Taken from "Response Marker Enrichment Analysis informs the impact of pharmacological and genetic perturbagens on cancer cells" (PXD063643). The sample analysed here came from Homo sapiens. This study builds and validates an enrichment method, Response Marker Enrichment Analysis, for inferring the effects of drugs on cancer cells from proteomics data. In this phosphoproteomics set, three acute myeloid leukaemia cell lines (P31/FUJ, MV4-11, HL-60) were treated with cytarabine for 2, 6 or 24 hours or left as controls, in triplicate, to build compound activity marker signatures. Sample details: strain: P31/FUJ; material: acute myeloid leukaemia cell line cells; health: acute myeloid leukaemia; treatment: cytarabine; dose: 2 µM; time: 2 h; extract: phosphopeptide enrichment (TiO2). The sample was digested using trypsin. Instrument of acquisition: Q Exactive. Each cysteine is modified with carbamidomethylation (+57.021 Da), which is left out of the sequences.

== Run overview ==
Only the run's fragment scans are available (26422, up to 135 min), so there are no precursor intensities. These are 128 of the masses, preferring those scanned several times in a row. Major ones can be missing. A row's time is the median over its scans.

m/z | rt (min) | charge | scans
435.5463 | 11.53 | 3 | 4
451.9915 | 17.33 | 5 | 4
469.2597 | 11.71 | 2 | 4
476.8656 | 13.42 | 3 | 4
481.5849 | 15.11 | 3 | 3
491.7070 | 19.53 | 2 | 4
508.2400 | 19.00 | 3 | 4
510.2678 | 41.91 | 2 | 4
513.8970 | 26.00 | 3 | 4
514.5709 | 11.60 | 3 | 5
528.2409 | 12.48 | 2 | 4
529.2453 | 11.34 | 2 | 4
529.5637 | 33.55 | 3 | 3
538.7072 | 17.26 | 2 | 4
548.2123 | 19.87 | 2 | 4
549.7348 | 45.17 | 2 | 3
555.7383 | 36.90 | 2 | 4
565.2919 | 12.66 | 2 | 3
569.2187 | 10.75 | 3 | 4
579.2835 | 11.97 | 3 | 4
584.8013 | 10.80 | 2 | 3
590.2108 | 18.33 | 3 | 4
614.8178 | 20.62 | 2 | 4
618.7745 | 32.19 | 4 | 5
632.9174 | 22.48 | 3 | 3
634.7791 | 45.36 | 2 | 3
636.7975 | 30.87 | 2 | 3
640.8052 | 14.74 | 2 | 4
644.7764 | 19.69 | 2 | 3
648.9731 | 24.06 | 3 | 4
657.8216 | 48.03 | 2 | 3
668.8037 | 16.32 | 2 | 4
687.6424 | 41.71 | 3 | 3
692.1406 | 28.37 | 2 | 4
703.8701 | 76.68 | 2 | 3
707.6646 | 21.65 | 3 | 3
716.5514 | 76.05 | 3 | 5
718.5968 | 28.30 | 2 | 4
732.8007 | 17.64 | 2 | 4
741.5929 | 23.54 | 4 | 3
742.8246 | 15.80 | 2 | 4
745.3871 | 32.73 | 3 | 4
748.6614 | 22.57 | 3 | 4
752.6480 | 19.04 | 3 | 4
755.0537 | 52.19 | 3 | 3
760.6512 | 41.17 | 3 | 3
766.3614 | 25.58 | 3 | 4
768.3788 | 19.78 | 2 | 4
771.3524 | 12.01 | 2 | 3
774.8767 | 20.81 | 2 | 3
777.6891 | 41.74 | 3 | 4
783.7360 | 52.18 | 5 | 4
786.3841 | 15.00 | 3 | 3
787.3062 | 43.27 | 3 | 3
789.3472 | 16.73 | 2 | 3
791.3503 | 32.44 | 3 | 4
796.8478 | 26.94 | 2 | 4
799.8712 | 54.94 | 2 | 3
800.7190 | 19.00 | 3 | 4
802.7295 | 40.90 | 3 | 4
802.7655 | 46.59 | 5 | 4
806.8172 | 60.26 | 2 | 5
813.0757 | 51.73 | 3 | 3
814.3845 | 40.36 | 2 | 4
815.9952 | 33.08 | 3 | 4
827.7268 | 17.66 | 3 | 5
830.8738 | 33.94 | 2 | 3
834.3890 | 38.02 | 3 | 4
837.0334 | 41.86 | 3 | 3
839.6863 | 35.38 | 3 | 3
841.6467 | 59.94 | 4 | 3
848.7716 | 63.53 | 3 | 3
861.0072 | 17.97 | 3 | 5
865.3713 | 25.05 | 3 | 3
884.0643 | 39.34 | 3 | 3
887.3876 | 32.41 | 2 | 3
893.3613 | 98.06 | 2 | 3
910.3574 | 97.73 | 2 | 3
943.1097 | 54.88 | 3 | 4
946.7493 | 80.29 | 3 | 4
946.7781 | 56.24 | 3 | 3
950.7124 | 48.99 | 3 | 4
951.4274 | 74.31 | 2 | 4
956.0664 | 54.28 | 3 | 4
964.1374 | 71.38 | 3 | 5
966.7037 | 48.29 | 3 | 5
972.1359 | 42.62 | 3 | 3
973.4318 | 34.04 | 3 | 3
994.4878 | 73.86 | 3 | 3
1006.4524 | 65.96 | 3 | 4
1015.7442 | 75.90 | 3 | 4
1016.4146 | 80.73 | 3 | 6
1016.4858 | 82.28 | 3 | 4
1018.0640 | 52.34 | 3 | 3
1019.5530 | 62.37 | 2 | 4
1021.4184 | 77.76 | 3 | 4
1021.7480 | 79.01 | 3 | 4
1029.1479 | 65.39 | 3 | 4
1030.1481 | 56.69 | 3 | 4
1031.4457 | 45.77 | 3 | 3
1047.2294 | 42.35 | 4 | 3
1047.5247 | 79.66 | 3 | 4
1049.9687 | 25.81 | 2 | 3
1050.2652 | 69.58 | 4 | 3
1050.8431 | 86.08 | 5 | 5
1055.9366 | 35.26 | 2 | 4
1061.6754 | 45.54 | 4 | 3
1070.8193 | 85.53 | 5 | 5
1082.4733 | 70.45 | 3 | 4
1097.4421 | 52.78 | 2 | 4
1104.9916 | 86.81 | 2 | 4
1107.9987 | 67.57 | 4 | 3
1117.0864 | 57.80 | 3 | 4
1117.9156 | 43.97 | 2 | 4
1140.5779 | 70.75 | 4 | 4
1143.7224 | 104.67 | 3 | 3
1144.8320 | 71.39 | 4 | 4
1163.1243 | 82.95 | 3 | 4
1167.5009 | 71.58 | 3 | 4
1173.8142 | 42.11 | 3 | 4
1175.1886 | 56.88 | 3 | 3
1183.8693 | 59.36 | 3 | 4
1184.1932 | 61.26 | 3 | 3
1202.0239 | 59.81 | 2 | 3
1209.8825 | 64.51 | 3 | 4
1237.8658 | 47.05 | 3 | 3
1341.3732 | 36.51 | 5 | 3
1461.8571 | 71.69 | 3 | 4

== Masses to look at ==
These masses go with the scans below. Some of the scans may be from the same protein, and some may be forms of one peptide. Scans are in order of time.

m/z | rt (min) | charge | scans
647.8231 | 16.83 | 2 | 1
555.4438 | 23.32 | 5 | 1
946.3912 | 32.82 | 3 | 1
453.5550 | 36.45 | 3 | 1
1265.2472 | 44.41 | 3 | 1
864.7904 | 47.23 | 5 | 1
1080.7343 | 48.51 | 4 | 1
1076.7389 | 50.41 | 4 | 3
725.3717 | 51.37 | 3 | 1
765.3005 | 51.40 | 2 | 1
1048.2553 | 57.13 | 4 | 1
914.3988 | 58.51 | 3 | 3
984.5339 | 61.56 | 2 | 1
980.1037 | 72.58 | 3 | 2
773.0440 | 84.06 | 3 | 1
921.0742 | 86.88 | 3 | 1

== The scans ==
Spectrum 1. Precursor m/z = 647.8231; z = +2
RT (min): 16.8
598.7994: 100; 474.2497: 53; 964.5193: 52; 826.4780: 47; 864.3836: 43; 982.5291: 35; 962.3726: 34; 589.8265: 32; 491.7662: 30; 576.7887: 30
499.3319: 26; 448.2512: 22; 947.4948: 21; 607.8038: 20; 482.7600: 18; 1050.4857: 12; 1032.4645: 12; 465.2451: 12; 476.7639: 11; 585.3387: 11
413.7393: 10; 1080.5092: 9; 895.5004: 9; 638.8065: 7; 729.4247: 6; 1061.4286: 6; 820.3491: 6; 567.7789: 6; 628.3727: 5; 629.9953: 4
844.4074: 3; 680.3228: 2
ID: TLSS[+79.9663]PTEPVKR (confidence 99%)
Protein: Proteasome subunit beta type-10 (PSMB10, P40306)
Annotated peaks:
598.7994: 100 unknown; 474.2497: 53 unknown; 964.5193: 52 unknown; 826.4780: 47 y7; 864.3836: 43 unknown; 982.5291: 35 y9-H3PO4; 962.3726: 34 unknown; 589.8265: 32 unknown; 491.7662: 30 y9-H3PO4++; 576.7887: 30 unknown
499.3319: 26 y4; 448.2512: 22 y8-H3PO4++; 947.4948: 21 unknown; 607.8038: 20 unknown; 482.7600: 18 unknown; 1050.4857: 12 unknown; 1032.4645: 12 unknown; 465.2451: 12 unknown; 476.7639: 11 unknown; 585.3387: 11 unknown
413.7393: 10 y7++; 1080.5092: 9 y9; 895.5004: 9 y8-H3PO4; 638.8065: 7 prec-H2O++; 729.4247: 6 y6; 1061.4286: 6 unknown; 820.3491: 6 unknown; 567.7789: 6 unknown; 628.3727: 5 y5; 629.9953: 4 unknown
844.4074: 3 unknown; 680.3228: 2 unknown

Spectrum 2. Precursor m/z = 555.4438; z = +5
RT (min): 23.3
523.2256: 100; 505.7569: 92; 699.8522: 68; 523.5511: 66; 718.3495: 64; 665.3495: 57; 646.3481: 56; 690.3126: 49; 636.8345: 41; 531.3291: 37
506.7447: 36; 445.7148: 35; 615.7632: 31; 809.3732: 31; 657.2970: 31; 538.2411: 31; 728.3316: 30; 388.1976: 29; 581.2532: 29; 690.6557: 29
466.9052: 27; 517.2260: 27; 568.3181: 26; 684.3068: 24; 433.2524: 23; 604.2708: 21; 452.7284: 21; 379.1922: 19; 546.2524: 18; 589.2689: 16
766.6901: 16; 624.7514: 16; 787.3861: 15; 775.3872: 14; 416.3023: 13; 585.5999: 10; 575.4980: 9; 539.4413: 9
ID: NM[+15.9949]VDLVNTHHLHSS[+79.9663]SDDEDDRLK (confidence 35%) / NM[+15.9949]VDLVNTHHLHSSS[+79.9663]DDEDDRLK (confidence 30%) / NM[+15.9949]VDLVNTHHLHS[+79.9663]SSDDEDDRLK (confidence 20%) / NM[+15.9949]VDLVNT[+79.9663]HHLHSSSDDEDDRLK (confidence 5%)
Localization is not certain.
Protein: Serine/threonine-protein phosphatase 6 regulatory subunit 1 (PPP6R1, Q9UPN7)
Annotated peaks for the leading candidate:
523.2256: 100 unknown; 505.7569: 92 unknown; 699.8522: 68 unknown; 523.5511: 66 unknown; 718.3495: 64 unknown; 665.3495: 57 unknown; 646.3481: 56 y5; 690.3126: 49 unknown; 636.8345: 41 unknown; 531.3291: 37 y4
506.7447: 36 unknown; 445.7148: 35 y7++; 615.7632: 31 unknown; 809.3732: 31 unknown; 657.2970: 31 unknown; 538.2411: 31 y9-NH3++; 728.3316: 30 unknown; 388.1976: 29 y6++; 581.2532: 29 y10-H3PO4++; 690.6557: 29 unknown
466.9052: 27 unknown; 517.2260: 27 unknown; 568.3181: 26 unknown; 684.3068: 24 unknown; 433.2524: 23 unknown; 604.2708: 21 unknown; 452.7284: 21 unknown; 379.1922: 19 y6-H2O++; 546.2524: 18 unknown; 589.2689: 16 b5
766.6901: 16 y19+++; 624.7514: 16 unknown; 787.3861: 15 unknown; 775.3872: 14 y6; 416.3023: 13 y3; 585.5999: 10 unknown; 575.4980: 9 unknown; 539.4413: 9 unknown

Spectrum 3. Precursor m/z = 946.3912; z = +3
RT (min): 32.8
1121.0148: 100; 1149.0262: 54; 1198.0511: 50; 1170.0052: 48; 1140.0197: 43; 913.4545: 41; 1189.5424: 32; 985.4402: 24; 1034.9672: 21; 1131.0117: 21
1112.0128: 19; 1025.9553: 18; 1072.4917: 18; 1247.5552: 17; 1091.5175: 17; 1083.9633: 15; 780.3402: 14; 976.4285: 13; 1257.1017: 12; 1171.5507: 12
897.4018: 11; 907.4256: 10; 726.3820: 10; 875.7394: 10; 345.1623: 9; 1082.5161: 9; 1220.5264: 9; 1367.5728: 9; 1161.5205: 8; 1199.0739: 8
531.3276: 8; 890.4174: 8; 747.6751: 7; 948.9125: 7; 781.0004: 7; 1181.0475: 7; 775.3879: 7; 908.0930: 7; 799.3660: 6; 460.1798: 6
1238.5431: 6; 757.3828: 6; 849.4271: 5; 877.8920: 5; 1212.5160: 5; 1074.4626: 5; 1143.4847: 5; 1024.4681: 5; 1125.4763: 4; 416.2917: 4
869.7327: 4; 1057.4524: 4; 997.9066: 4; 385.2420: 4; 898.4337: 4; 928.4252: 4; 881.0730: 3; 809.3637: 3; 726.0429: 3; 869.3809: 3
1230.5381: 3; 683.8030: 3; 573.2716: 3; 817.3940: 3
ID: NMVDLVNTHHLHSS[+79.9663]S[+79.9663]DDEDDRLK (confidence 30%) / NMVDLVNTHHLHS[+79.9663]SS[+79.9663]DDEDDRLK (confidence 25%) / NMVDLVNTHHLHS[+79.9663]S[+79.9663]SDDEDDRLK (confidence 15%) / NMVDLVNT[+79.9663]HHLHSSS[+79.9663]DDEDDRLK (confidence 5%)
Localization is not certain.
Protein: Serine/threonine-protein phosphatase 6 regulatory subunit 1 (PPP6R1, Q9UPN7), if the peptide is right
Annotated peaks for the leading candidate:
1121.0148: 100 unknown; 1149.0262: 54 unknown; 1198.0511: 50 unknown; 1170.0052: 48 unknown; 1140.0197: 43 unknown; 913.4545: 41 unknown; 1189.5424: 32 unknown; 985.4402: 24 unknown; 1034.9672: 21 unknown; 1131.0117: 21 unknown
1112.0128: 19 unknown; 1025.9553: 18 unknown; 1072.4917: 18 unknown; 1247.5552: 17 y21-H3PO4++; 1091.5175: 17 unknown; 1083.9633: 15 y18-H3PO4++; 780.3402: 14 unknown; 976.4285: 13 unknown; 1257.1017: 12 unknown; 1171.5507: 12 unknown
897.4018: 11 unknown; 907.4256: 10 unknown; 726.3820: 10 unknown; 875.7394: 10 unknown; 345.1623: 9 b3; 1082.5161: 9 unknown; 1220.5264: 9 unknown; 1367.5728: 9 unknown; 1161.5205: 8 b10; 1199.0739: 8 unknown
531.3276: 8 y4; 890.4174: 8 y7; 747.6751: 7 unknown; 948.9125: 7 unknown; 781.0004: 7 unknown; 1181.0475: 7 unknown; 775.3879: 7 y6; 908.0930: 7 unknown; 799.3660: 6 unknown; 460.1798: 6 b4
1238.5431: 6 unknown; 757.3828: 6 y6-H2O; 849.4271: 5 unknown; 877.8920: 5 unknown; 1212.5160: 5 unknown; 1074.4626: 5 y9-H3PO4; 1143.4847: 5 unknown; 1024.4681: 5 b9; 1125.4763: 4 unknown; 416.2917: 4 y3
869.7327: 4 unknown; 1057.4524: 4 unknown; 997.9066: 4 unknown; 385.2420: 4 unknown; 898.4337: 4 unknown; 928.4252: 4 unknown; 881.0730: 3 unknown; 809.3637: 3 unknown; 726.0429: 3 unknown; 869.3809: 3 unknown
1230.5381: 3 unknown; 683.8030: 3 unknown; 573.2716: 3 b5; 817.3940: 3 unknown

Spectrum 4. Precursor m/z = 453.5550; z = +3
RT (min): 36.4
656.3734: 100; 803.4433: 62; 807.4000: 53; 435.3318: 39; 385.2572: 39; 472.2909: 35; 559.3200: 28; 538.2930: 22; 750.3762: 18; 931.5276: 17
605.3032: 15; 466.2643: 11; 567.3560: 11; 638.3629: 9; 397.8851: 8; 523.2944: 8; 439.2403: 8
ID: S[+79.9663]PYKFPSSPLR (confidence 99%)
Protein: Retinoblastoma-associated protein (RB1, P06400)
Annotated peaks:
656.3734: 100 y6; 803.4433: 62 y7; 807.4000: 53 unknown; 435.3318: 39 unknown; 385.2572: 39 y3; 472.2909: 35 y4; 559.3200: 28 y5; 538.2930: 22 unknown; 750.3762: 18 unknown; 931.5276: 17 y8
605.3032: 15 b5-H3PO4; 466.2643: 11 y8++; 567.3560: 11 unknown; 638.3629: 9 y6-H2O; 397.8851: 8 unknown; 523.2944: 8 unknown; 439.2403: 8 unknown

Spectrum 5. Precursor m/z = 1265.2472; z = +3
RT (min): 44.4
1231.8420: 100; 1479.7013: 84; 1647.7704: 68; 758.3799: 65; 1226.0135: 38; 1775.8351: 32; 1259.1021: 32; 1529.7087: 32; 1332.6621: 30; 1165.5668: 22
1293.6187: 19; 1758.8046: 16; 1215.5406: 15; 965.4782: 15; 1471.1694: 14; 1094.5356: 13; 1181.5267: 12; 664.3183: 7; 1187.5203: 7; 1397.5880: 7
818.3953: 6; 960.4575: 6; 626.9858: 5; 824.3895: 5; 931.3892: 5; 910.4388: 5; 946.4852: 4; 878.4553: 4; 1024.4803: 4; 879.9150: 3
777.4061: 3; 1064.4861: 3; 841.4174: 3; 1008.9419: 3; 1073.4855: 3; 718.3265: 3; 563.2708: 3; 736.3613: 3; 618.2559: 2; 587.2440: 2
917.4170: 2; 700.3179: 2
ID: LSFASETPLEKEPHS[+79.9663]PADQPEQQAESTLTSAETR picked at isotope +2 (confidence 90%)
Protein: Zinc finger protein 106 (ZNF106, Q9H2Y7)
Annotated peaks:
1231.8420: 100 unknown; 1479.7013: 84 y27-H3PO4++; 1647.7704: 68 y15; 758.3799: 65 unknown; 1226.0135: 38 unknown; 1775.8351: 32 y16; 1259.1021: 32 unknown; 1529.7087: 32 unknown; 1332.6621: 30 b12; 1165.5668: 22 y11
1293.6187: 19 y12; 1758.8046: 16 b32++; 1215.5406: 15 unknown; 965.4782: 15 y9; 1471.1694: 14 y26-H2O++; 1094.5356: 13 y10; 1181.5267: 12 y22-H3PO4++; 664.3183: 7 y6; 1187.5203: 7 unknown; 1397.5880: 7 unknown
818.3953: 6 b15-H3PO4++; 960.4575: 6 unknown; 626.9858: 5 unknown; 824.3895: 5 y15++; 931.3892: 5 unknown; 910.4388: 5 unknown; 946.4852: 4 b9; 878.4553: 4 y8; 1024.4803: 4 unknown; 879.9150: 3 y16-NH3++
777.4061: 3 y7; 1064.4861: 3 unknown; 841.4174: 3 unknown; 1008.9419: 3 b18++; 1073.4855: 3 unknown; 718.3265: 3 b7-H2O; 563.2708: 3 y5; 736.3613: 3 unknown; 618.2559: 2 unknown; 587.2440: 2 unknown
917.4170: 2 unknown; 700.3179: 2 unknown

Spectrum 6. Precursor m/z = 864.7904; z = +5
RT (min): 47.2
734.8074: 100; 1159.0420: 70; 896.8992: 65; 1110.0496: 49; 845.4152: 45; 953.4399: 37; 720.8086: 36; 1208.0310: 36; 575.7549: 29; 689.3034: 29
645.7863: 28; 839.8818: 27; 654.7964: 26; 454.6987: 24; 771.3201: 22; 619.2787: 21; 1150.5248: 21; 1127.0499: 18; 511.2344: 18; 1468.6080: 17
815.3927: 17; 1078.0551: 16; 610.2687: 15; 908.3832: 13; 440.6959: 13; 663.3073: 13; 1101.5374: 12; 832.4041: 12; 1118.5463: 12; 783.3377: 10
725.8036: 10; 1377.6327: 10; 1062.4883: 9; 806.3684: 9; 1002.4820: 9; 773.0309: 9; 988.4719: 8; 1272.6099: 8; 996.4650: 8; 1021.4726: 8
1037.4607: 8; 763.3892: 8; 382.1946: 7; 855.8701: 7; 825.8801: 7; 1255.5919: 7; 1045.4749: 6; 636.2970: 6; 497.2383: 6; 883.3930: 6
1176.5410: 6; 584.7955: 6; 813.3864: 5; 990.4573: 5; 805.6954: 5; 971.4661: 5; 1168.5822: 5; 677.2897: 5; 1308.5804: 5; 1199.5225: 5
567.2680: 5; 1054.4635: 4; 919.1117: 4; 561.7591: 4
ID: DREGPTDHLESACPLNLPLQNNHTAADM[+15.9949]YLS[+79.9663]PVRS[+79.9663]PK (confidence 65%) / DREGPTDHLESACPLNLPLQNNHTAADM[+15.9949]Y[+79.9663]LSPVRS[+79.9663]PK (confidence 15%) / DREGPTDHLESACPLNLPLQNNHT[+79.9663]AADM[+15.9949]YLSPVRS[+79.9663]PK (confidence 10%)
Localization is not certain.
Protein: Retinoblastoma-associated protein (RB1, P06400)
Annotated peaks for the leading candidate:
734.8074: 100 b13++; 1159.0420: 70 y20-H3PO4++; 896.8992: 65 b16++; 1110.0496: 49 unknown; 845.4152: 45 unknown; 953.4399: 37 b17++; 720.8086: 36 unknown; 1208.0310: 36 y20++; 575.7549: 29 b10++; 689.3034: 29 unknown
645.7863: 28 b12-H2O++; 839.8818: 27 b15++; 654.7964: 26 b12++; 454.6987: 24 b8++; 771.3201: 22 b7; 619.2787: 21 b11++; 1150.5248: 21 b10; 1127.0499: 18 unknown; 511.2344: 18 b9++; 1468.6080: 17 b13
815.3927: 17 unknown; 1078.0551: 16 unknown; 610.2687: 15 b11-H2O++; 908.3832: 13 b8; 440.6959: 13 unknown; 663.3073: 13 unknown; 1101.5374: 12 unknown; 832.4041: 12 y7-H3PO4; 1118.5463: 12 unknown; 783.3377: 10 b14++
725.8036: 10 b13-H2O++; 1377.6327: 10 unknown; 1062.4883: 9 unknown; 806.3684: 9 unknown; 1002.4820: 9 unknown; 773.0309: 9 unknown; 988.4719: 8 unknown; 1272.6099: 8 y22-H3PO4++; 996.4650: 8 unknown; 1021.4726: 8 b9
1037.4607: 8 unknown; 763.3892: 8 y6; 382.1946: 7 y6++; 855.8701: 7 unknown; 825.8801: 7 unknown; 1255.5919: 7 y10-H3PO4; 1045.4749: 6 unknown; 636.2970: 6 unknown; 497.2383: 6 unknown; 883.3930: 6 unknown
1176.5410: 6 unknown; 584.7955: 6 unknown; 813.3864: 5 unknown; 990.4573: 5 unknown; 805.6954: 5 y20+++; 971.4661: 5 unknown; 1168.5822: 5 unknown; 677.2897: 5 y10++; 1308.5804: 5 b12; 1199.5225: 5 y20-NH3++
567.2680: 5 y4; 1054.4635: 4 unknown; 919.1117: 4 y23+++; 561.7591: 4 unknown

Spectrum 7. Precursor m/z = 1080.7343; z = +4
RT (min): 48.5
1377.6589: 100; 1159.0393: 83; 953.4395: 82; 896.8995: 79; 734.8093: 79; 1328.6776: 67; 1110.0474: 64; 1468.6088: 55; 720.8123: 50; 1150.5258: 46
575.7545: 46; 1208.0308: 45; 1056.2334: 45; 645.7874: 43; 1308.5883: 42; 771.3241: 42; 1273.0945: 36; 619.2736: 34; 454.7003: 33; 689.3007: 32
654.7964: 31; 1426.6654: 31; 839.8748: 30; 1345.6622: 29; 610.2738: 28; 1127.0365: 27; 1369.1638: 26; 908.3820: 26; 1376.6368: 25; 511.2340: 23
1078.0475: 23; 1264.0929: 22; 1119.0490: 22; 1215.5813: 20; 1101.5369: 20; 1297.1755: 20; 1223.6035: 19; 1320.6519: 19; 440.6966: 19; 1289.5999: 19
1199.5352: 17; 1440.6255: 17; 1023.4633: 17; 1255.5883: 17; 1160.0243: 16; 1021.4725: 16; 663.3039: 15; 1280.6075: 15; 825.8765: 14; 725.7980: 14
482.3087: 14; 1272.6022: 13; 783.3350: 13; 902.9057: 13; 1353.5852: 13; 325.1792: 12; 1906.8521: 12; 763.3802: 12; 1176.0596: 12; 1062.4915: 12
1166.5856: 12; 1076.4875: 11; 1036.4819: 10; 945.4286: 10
ID: DREGPTDHLESACPLNLPLQNNHT[+79.9663]AADM[+15.9949]YLSPVRS[+79.9663]PK (confidence 40%) / DREGPTDHLESACPLNLPLQNNHTAADM[+15.9949]YLS[+79.9663]PVRS[+79.9663]PK (confidence 30%) / DREGPTDHLESACPLNLPLQNNHT[+79.9663]AADM[+15.9949]YLS[+79.9663]PVRSPK (confidence 10%) / DREGPTDHLESACPLNLPLQNNHTAADM[+15.9949]Y[+79.9663]LSPVRS[+79.9663]PK (confidence 5%)
Localization is not certain.
Protein: Retinoblastoma-associated protein (RB1, P06400)
Annotated peaks for the leading candidate:
1377.6589: 100 y24-H3PO4++; 1159.0393: 83 y20-H3PO4++; 953.4395: 82 b17++; 896.8995: 79 b16++; 734.8093: 79 b13++; 1328.6776: 67 unknown; 1110.0474: 64 unknown; 1468.6088: 55 b13; 720.8123: 50 unknown; 1150.5258: 46 b10
575.7545: 46 b10++; 1208.0308: 45 y20++; 1056.2334: 45 prec-H3PO4++++; 645.7874: 43 b12-H2O++; 1308.5883: 42 b12; 771.3241: 42 b7; 1273.0945: 36 y22-H3PO4++ iso1; 619.2736: 34 b11++; 454.7003: 33 b8++; 689.3007: 32 unknown
654.7964: 31 b12++; 1426.6654: 31 y24++; 839.8748: 30 b15++; 1345.6622: 29 unknown; 610.2738: 28 b11-H2O++; 1127.0365: 27 unknown; 1369.1638: 26 unknown; 908.3820: 26 b8; 1376.6368: 25 unknown; 511.2340: 23 b9++
1078.0475: 23 unknown; 1264.0929: 22 unknown; 1119.0490: 22 unknown; 1215.5813: 20 y21-H3PO4++; 1101.5369: 20 unknown; 1297.1755: 20 unknown; 1223.6035: 19 unknown; 1320.6519: 19 unknown; 440.6966: 19 unknown; 1289.5999: 19 unknown
1199.5352: 17 y20-NH3++; 1440.6255: 17 unknown; 1023.4633: 17 unknown; 1255.5883: 17 y10-H2O; 1160.0243: 16 unknown; 1021.4725: 16 b9; 663.3039: 15 unknown; 1280.6075: 15 unknown; 825.8765: 14 unknown; 725.7980: 14 b13-H2O++
482.3087: 14 unknown; 1272.6022: 13 y22-H3PO4++; 783.3350: 13 b14++; 902.9057: 13 unknown; 1353.5852: 13 unknown; 325.1792: 12 unknown; 1906.8521: 12 unknown; 763.3802: 12 y6; 1176.0596: 12 unknown; 1062.4915: 12 unknown
1166.5856: 12 unknown; 1076.4875: 11 prec-NH3++++; 1036.4819: 10 unknown; 945.4286: 10 unknown

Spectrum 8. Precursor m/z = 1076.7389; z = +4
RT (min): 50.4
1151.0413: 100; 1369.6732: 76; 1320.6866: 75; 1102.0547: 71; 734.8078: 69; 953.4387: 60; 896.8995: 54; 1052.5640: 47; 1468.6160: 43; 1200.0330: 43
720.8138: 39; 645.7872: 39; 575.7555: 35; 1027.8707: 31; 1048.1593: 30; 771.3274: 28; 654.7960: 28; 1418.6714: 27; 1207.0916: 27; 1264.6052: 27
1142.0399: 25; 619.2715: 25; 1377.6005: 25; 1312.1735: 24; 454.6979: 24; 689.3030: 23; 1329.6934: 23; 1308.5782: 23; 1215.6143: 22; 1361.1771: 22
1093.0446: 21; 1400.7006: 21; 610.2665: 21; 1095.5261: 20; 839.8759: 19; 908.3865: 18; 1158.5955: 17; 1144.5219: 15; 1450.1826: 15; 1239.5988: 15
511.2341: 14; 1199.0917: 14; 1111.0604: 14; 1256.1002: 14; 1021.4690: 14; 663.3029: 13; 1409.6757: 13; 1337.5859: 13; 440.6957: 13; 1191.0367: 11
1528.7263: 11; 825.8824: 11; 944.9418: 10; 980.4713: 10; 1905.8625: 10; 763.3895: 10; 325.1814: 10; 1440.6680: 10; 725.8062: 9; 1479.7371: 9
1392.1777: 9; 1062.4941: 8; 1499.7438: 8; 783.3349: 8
ID: DREGPTDHLESACPLNLPLQNNHTAADMYLS[+79.9663]PVRS[+79.9663]PK (confidence 65%) / DREGPTDHLESACPLNLPLQNNHTAADMY[+79.9663]LSPVRS[+79.9663]PK (confidence 20%)
Localization is not certain.
Protein: Retinoblastoma-associated protein (RB1, P06400)
Annotated peaks for the leading candidate:
1151.0413: 100 y20-H3PO4++; 1369.6732: 76 y24-H3PO4++; 1320.6866: 75 unknown; 1102.0547: 71 unknown; 734.8078: 69 b13++; 953.4387: 60 b17++; 896.8995: 54 b16++; 1052.5640: 47 unknown; 1468.6160: 43 b13; 1200.0330: 43 y20++
720.8138: 39 unknown; 645.7872: 39 b12-H2O++; 575.7555: 35 b10++; 1027.8707: 31 unknown; 1048.1593: 30 unknown; 771.3274: 28 b7; 654.7960: 28 b12++; 1418.6714: 27 y24++; 1207.0916: 27 unknown; 1264.6052: 27 y22-H3PO4++
1142.0399: 25 unknown; 619.2715: 25 b11++; 1377.6005: 25 unknown; 1312.1735: 24 unknown; 454.6979: 24 b8++; 689.3030: 23 unknown; 1329.6934: 23 unknown; 1308.5782: 23 b12; 1215.6143: 22 unknown; 1361.1771: 22 unknown
1093.0446: 21 unknown; 1400.7006: 21 unknown; 610.2665: 21 b11-H2O++; 1095.5261: 20 unknown; 839.8759: 19 b15++; 908.3865: 18 b8; 1158.5955: 17 unknown; 1144.5219: 15 unknown; 1450.1826: 15 unknown; 1239.5988: 15 y10-H3PO4
511.2341: 14 b9++; 1199.0917: 14 unknown; 1111.0604: 14 unknown; 1256.1002: 14 unknown; 1021.4690: 14 b9; 663.3029: 13 unknown; 1409.6757: 13 y24-H2O++; 1337.5859: 13 y10; 440.6957: 13 unknown; 1191.0367: 11 y20-H2O++
1528.7263: 11 y27-H3PO4++; 825.8824: 11 unknown; 944.9418: 10 b17-NH3++; 980.4713: 10 unknown; 1905.8625: 10 b17; 763.3895: 10 y6; 325.1814: 10 unknown; 1440.6680: 10 unknown; 725.8062: 9 b13-H2O++; 1479.7371: 9 unknown
1392.1777: 9 unknown; 1062.4941: 8 unknown; 1499.7438: 8 unknown; 783.3349: 8 b14++

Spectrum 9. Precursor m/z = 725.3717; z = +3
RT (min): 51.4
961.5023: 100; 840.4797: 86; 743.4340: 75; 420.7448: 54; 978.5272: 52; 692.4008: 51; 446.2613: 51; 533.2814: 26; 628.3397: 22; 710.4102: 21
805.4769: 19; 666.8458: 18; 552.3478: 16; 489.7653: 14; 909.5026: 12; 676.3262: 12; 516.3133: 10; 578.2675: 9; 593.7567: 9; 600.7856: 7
ID: PLVLEGTIEQSS[+79.9663]PPLSPTTK (confidence 75%) / PLVLEGTIEQS[+79.9663]SPPLSPTTK (confidence 10%)
Localization is not certain.
Protein: Lymphocyte-specific protein 1 (LSP1, P33241)
Annotated peaks for the leading candidate:
961.5023: 100 unknown; 840.4797: 86 y8; 743.4340: 75 y7; 420.7448: 54 y8++; 978.5272: 52 unknown; 692.4008: 51 b7-H2O; 446.2613: 51 y4; 533.2814: 26 unknown; 628.3397: 22 unknown; 710.4102: 21 b7
805.4769: 19 b8-H2O; 666.8458: 18 unknown; 552.3478: 16 b5; 489.7653: 14 unknown; 909.5026: 12 y9-H3PO4; 676.3262: 12 unknown; 516.3133: 10 unknown; 578.2675: 9 unknown; 593.7567: 9 unknown; 600.7856: 7 unknown

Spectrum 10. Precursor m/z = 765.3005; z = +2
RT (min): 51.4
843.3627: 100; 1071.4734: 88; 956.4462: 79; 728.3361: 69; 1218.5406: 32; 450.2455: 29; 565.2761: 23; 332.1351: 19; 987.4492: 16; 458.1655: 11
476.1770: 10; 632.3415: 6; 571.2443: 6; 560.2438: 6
ID: GS[+79.9663]SFDLDYDFQR (confidence 55%) / GSS[+79.9663]FDLDYDFQR (confidence 40%)
Localization is not certain.
Protein: a variant or close relative of Heterogeneous nuclear ribonucleoproteins C1/C2 (HNRNPC, P07910)
Annotated peaks for the leading candidate:
843.3627: 100 y6; 1071.4734: 88 y8; 956.4462: 79 y7; 728.3361: 69 y5; 1218.5406: 32 y9; 450.2455: 29 y3; 565.2761: 23 y4; 332.1351: 19 unknown; 987.4492: 16 unknown; 458.1655: 11 unknown
476.1770: 10 b5-H3PO4; 632.3415: 6 unknown; 571.2443: 6 unknown; 560.2438: 6 unknown

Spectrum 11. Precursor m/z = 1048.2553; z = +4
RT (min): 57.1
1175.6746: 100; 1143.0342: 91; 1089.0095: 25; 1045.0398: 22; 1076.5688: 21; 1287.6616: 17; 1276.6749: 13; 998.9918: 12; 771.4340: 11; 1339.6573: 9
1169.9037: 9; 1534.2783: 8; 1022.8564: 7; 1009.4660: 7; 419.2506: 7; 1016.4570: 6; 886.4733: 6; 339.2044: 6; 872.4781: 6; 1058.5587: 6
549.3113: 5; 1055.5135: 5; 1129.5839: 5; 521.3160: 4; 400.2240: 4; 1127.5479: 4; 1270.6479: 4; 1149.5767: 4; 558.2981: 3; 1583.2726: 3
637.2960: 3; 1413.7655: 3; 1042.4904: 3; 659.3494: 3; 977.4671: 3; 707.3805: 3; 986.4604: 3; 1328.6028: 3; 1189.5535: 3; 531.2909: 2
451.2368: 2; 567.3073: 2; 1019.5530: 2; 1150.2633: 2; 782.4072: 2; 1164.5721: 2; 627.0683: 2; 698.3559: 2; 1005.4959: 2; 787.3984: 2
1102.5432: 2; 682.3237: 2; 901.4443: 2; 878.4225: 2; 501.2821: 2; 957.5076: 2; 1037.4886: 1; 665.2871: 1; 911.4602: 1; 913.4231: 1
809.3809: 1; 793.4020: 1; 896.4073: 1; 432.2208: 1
ID: TVSS[+79.9663]PIPYTPS[+79.9663]PSSSRPISPGLSYASHTVGFTPPTSLTR (confidence 45%) / TVS[+79.9663]SPIPYTPS[+79.9663]PSSSRPISPGLSYASHTVGFTPPTSLTR (confidence 10%) / T[+79.9663]VSSPIPYTPSPSSSRPIS[+79.9663]PGLSYASHTVGFTPPTSLTR (confidence 5%) / T[+79.9663]VSSPIPYTPS[+79.9663]PSSSRPISPGLSYASHTVGFTPPTSLTR (confidence 5%)
Localization is not certain.
Protein: Coiled-coil domain-containing protein 6 (CCDC6, Q16204), if the peptide is right
Annotated peaks for the leading candidate:
1175.6746: 100 unknown; 1143.0342: 91 unknown; 1089.0095: 25 unknown; 1045.0398: 22 y20++; 1076.5688: 21 y10; 1287.6616: 17 unknown; 1276.6749: 13 y12; 998.9918: 12 unknown; 771.4340: 11 y7; 1339.6573: 9 unknown
1169.9037: 9 unknown; 1534.2783: 8 y29++; 1022.8564: 7 unknown; 1009.4660: 7 unknown; 419.2506: 7 unknown; 1016.4570: 6 unknown; 886.4733: 6 unknown; 339.2044: 6 unknown; 872.4781: 6 y8; 1058.5587: 6 y10-H2O
549.3113: 5 unknown; 1055.5135: 5 y30+++; 1129.5839: 5 unknown; 521.3160: 4 unknown; 400.2240: 4 unknown; 1127.5479: 4 unknown; 1270.6479: 4 unknown; 1149.5767: 4 unknown; 558.2981: 3 unknown; 1583.2726: 3 unknown
637.2960: 3 a6; 1413.7655: 3 y13; 1042.4904: 3 unknown; 659.3494: 3 unknown; 977.4671: 3 unknown; 707.3805: 3 y13++; 986.4604: 3 unknown; 1328.6028: 3 unknown; 1189.5535: 3 unknown; 531.2909: 2 unknown
451.2368: 2 unknown; 567.3073: 2 b6-H3PO4; 1019.5530: 2 y9; 1150.2633: 2 unknown; 782.4072: 2 unknown; 1164.5721: 2 unknown; 627.0683: 2 unknown; 698.3559: 2 unknown; 1005.4959: 2 unknown; 787.3984: 2 unknown
1102.5432: 2 unknown; 682.3237: 2 unknown; 901.4443: 2 unknown; 878.4225: 2 unknown; 501.2821: 2 y9-H2O++; 957.5076: 2 unknown; 1037.4886: 1 unknown; 665.2871: 1 b6; 911.4602: 1 y17++; 913.4231: 1 unknown
809.3809: 1 unknown; 793.4020: 1 unknown; 896.4073: 1 unknown; 432.2208: 1 unknown

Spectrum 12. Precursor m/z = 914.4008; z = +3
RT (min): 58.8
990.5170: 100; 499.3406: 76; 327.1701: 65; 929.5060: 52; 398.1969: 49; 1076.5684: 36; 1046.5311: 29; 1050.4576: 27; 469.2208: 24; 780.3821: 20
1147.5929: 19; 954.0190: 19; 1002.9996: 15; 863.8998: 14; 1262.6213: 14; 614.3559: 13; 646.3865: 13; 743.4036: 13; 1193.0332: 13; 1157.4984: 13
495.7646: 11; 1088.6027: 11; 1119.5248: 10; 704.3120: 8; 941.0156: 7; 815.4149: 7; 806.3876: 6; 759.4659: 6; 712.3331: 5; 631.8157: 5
ID: M[+15.9949]AAAAAAAGDSDSWDADAFSVEDPVRK picked at isotope +1 (confidence 80%) / MAAAAAAAGDSDSW[+15.9949]DADAFSVEDPVRK picked at isotope +1 (confidence 5%)
Localization is not certain.
Protein: Eukaryotic translation initiation factor 3 subunit J (EIF3J, O75822)
Annotated peaks for the leading candidate:
990.5170: 100 unknown; 499.3406: 76 y4; 327.1701: 65 unknown; 929.5060: 52 y8; 398.1969: 49 unknown; 1076.5684: 36 y9; 1046.5311: 29 unknown; 1050.4576: 27 unknown; 469.2208: 24 unknown; 780.3821: 20 unknown
1147.5929: 19 y10; 954.0190: 19 unknown; 1002.9996: 15 unknown; 863.8998: 14 unknown; 1262.6213: 14 y11; 614.3559: 13 y5; 646.3865: 13 unknown; 743.4036: 13 y6; 1193.0332: 13 unknown; 1157.4984: 13 unknown
495.7646: 11 unknown; 1088.6027: 11 unknown; 1119.5248: 10 unknown; 704.3120: 8 unknown; 941.0156: 7 unknown; 815.4149: 7 unknown; 806.3876: 6 unknown; 759.4659: 6 unknown; 712.3331: 5 unknown; 631.8157: 5 y11++

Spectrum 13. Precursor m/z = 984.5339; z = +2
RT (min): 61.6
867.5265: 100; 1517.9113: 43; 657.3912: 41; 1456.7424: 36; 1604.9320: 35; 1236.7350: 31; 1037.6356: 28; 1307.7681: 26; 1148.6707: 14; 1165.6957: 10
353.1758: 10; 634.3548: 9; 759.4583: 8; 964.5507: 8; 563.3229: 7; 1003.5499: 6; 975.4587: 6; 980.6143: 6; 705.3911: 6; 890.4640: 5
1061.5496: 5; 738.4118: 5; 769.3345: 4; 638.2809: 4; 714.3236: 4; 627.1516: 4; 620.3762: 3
ID: S[+79.9663]PVSPLAAQGIPLPAQLTK (confidence 95%) / SPVS[+79.9663]PLAAQGIPLPAQLTK (confidence 5%)
Localization is not certain.
Protein: BTB/POZ domain-containing protein KCTD15 (KCTD15, Q96SI1)
Annotated peaks for the leading candidate:
867.5265: 100 y8; 1517.9113: 43 y15; 657.3912: 41 y6; 1456.7424: 36 unknown; 1604.9320: 35 y16; 1236.7350: 31 y12; 1037.6356: 28 y10; 1307.7681: 26 y13; 1148.6707: 14 y11-NH3; 1165.6957: 10 y11
353.1758: 10 b4-H3PO4; 634.3548: 9 b7-H3PO4; 759.4583: 8 y15++; 964.5507: 8 unknown; 563.3229: 7 b6-H3PO4; 1003.5499: 6 b11-H3PO4; 975.4587: 6 unknown; 980.6143: 6 y9; 705.3911: 6 b8-H3PO4; 890.4640: 5 b10-H3PO4
1061.5496: 5 unknown; 738.4118: 5 unknown; 769.3345: 4 unknown; 638.2809: 4 unknown; 714.3236: 4 b7-H2O; 627.1516: 4 unknown; 620.3762: 3 int(PLPAQL)

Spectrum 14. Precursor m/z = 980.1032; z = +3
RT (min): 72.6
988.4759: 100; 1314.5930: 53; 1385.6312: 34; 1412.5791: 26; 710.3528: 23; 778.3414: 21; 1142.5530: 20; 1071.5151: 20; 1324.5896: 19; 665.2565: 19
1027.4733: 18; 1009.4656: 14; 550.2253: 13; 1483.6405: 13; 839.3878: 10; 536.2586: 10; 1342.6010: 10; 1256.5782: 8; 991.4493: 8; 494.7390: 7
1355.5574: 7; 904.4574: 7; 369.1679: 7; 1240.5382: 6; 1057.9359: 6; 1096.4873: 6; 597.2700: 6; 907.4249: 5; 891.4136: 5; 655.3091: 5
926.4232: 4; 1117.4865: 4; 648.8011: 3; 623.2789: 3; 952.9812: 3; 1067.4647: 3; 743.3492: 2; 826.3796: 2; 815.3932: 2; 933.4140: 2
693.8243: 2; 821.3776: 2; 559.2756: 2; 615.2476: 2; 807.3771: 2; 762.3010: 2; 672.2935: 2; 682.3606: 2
ID: PSPSPMIESTPMSIAGDAT[+79.9663]PLLDEMDR (confidence 99%)
Protein: Transcription elongation factor SPT6 (SUPT6H, Q7KZ85)
Annotated peaks:
988.4759: 100 y8; 1314.5930: 53 y12-H3PO4; 1385.6312: 34 y13-H3PO4; 1412.5791: 26 y12; 710.3528: 23 b7; 778.3414: 21 y6; 1142.5530: 20 y10-H3PO4; 1071.5151: 20 y9-H3PO4; 1324.5896: 19 b13-H2O; 665.2565: 19 y5
1027.4733: 18 b10; 1009.4656: 14 b10-H2O; 550.2253: 13 y4; 1483.6405: 13 unknown; 839.3878: 10 b8; 536.2586: 10 y9-H3PO4++; 1342.6010: 10 b13; 1256.5782: 8 unknown; 991.4493: 8 unknown; 494.7390: 7 y8++
1355.5574: 7 y11; 904.4574: 7 unknown; 369.1679: 7 unknown; 1240.5382: 6 y10; 1057.9359: 6 unknown; 1096.4873: 6 unknown; 597.2700: 6 b6; 907.4249: 5 y17-H3PO4++; 891.4136: 5 y7; 655.3091: 5 int(PSPMIE)
926.4232: 4 b9; 1117.4865: 4 unknown; 648.8011: 3 unknown; 623.2789: 3 unknown; 952.9812: 3 unknown; 1067.4647: 3 unknown; 743.3492: 2 unknown; 826.3796: 2 unknown; 815.3932: 2 unknown; 933.4140: 2 unknown
693.8243: 2 unknown; 821.3776: 2 b8-H2O; 559.2756: 2 unknown; 615.2476: 2 unknown; 807.3771: 2 unknown; 762.3010: 2 unknown; 672.2935: 2 unknown; 682.3606: 2 a7

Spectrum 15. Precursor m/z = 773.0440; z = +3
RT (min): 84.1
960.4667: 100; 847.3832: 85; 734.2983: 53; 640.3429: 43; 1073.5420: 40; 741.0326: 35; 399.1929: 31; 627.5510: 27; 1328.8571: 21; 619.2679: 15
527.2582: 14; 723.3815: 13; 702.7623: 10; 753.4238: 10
ID: [+43.0058]-QQVQLLAEMCILIDENDNK (confidence 90%)
Protein: Isopentenyl-diphosphate Delta-isomerase 1 (IDI1, Q13907)
Annotated peaks:
960.4667: 100 y8; 847.3832: 85 y7; 734.2983: 53 y6; 640.3429: 43 b5; 1073.5420: 40 y9; 741.0326: 35 unknown; 399.1929: 31 b3; 627.5510: 27 unknown; 1328.8571: 21 unknown; 619.2679: 15 y5
527.2582: 14 b4; 723.3815: 13 unknown; 702.7623: 10 unknown; 753.4238: 10 b6

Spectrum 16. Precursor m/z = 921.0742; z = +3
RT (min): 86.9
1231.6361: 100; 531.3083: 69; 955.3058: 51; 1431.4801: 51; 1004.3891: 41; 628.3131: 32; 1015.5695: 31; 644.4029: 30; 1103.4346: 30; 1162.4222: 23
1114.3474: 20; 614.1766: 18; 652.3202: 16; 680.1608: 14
ID: PS[+79.9663]FSDPEDFVDDVSEEELLGDVLK (confidence 50%) / PSFS[+79.9663]DPEDFVDDVSEEELLGDVLK (confidence 35%)
Localization is not certain.
Protein: Eukaryotic translation initiation factor 3 subunit B (EIF3B, P55884)
Annotated peaks for the leading candidate:
1231.6361: 100 y11; 531.3083: 69 y5; 955.3058: 51 b8; 1431.4801: 51 b12; 1004.3891: 41 b9-H3PO4; 628.3131: 32 unknown; 1015.5695: 31 y9; 644.4029: 30 y6; 1103.4346: 30 unknown; 1162.4222: 23 unknown
1114.3474: 20 unknown; 614.1766: 18 b5; 652.3202: 16 unknown; 680.1608: 14 unknown

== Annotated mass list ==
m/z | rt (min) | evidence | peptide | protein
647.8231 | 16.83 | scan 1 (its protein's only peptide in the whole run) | TLSS[+79.9663]PTEPVKR | PSMB10 (rests on one peptide)
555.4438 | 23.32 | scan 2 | NM[+15.9949]VDLVNTHHLHSS[+79.9663]SDDEDDRLK (site uncertain) | PPP6R1
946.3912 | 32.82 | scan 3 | NMVDLVNTHHLHSS[+79.9663]S[+79.9663]DDEDDRLK (only a guess) | PPP6R1, if the peptide is right
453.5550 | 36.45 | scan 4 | S[+79.9663]PYKFPSSPLR | RB1
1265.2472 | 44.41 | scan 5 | LSFASETPLEKEPHS[+79.9663]PADQPEQQAESTLTSAETR picked at isotope +2 | ZNF106
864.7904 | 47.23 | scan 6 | DREGPTDHLESACPLNLPLQNNHTAADM[+15.9949]YLS[+79.9663]PVRS[+79.9663]PK (site uncertain) | RB1
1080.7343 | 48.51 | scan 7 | DREGPTDHLESACPLNLPLQNNHT[+79.9663]AADM[+15.9949]YLSPVRS[+79.9663]PK (site uncertain) | RB1
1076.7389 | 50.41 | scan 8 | DREGPTDHLESACPLNLPLQNNHTAADMYLS[+79.9663]PVRS[+79.9663]PK (site uncertain) | RB1
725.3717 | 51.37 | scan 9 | PLVLEGTIEQSS[+79.9663]PPLSPTTK (site uncertain) | LSP1
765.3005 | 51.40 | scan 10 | GS[+79.9663]SFDLDYDFQR (site uncertain) | a variant or close relative of HNRNPC
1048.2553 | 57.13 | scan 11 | TVSS[+79.9663]PIPYTPS[+79.9663]PSSSRPISPGLSYASHTVGFTPPTSLTR (only a guess) | CCDC6, if the peptide is right
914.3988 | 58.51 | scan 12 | M[+15.9949]AAAAAAAGDSDSWDADAFSVEDPVRK picked at isotope +1 (site uncertain) | EIF3J
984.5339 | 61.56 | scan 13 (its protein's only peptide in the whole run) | S[+79.9663]PVSPLAAQGIPLPAQLTK (site uncertain) | KCTD15 (rests on one peptide)
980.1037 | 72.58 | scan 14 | PSPSPMIESTPMSIAGDAT[+79.9663]PLLDEMDR | SUPT6H
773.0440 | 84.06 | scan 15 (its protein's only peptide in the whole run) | [+43.0058]-QQVQLLAEMCILIDENDNK | IDI1 (rests on one peptide)
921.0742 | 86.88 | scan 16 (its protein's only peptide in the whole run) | PS[+79.9663]FSDPEDFVDDVSEEELLGDVLK (site uncertain) | EIF3B (rests on one peptide)

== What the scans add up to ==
- Scans 4, 6, 7 and 8: 2 peptides of Retinoblastoma-associated protein (RB1, P06400). These scans cover residues 578-614 and 788-798 of its 928 residues.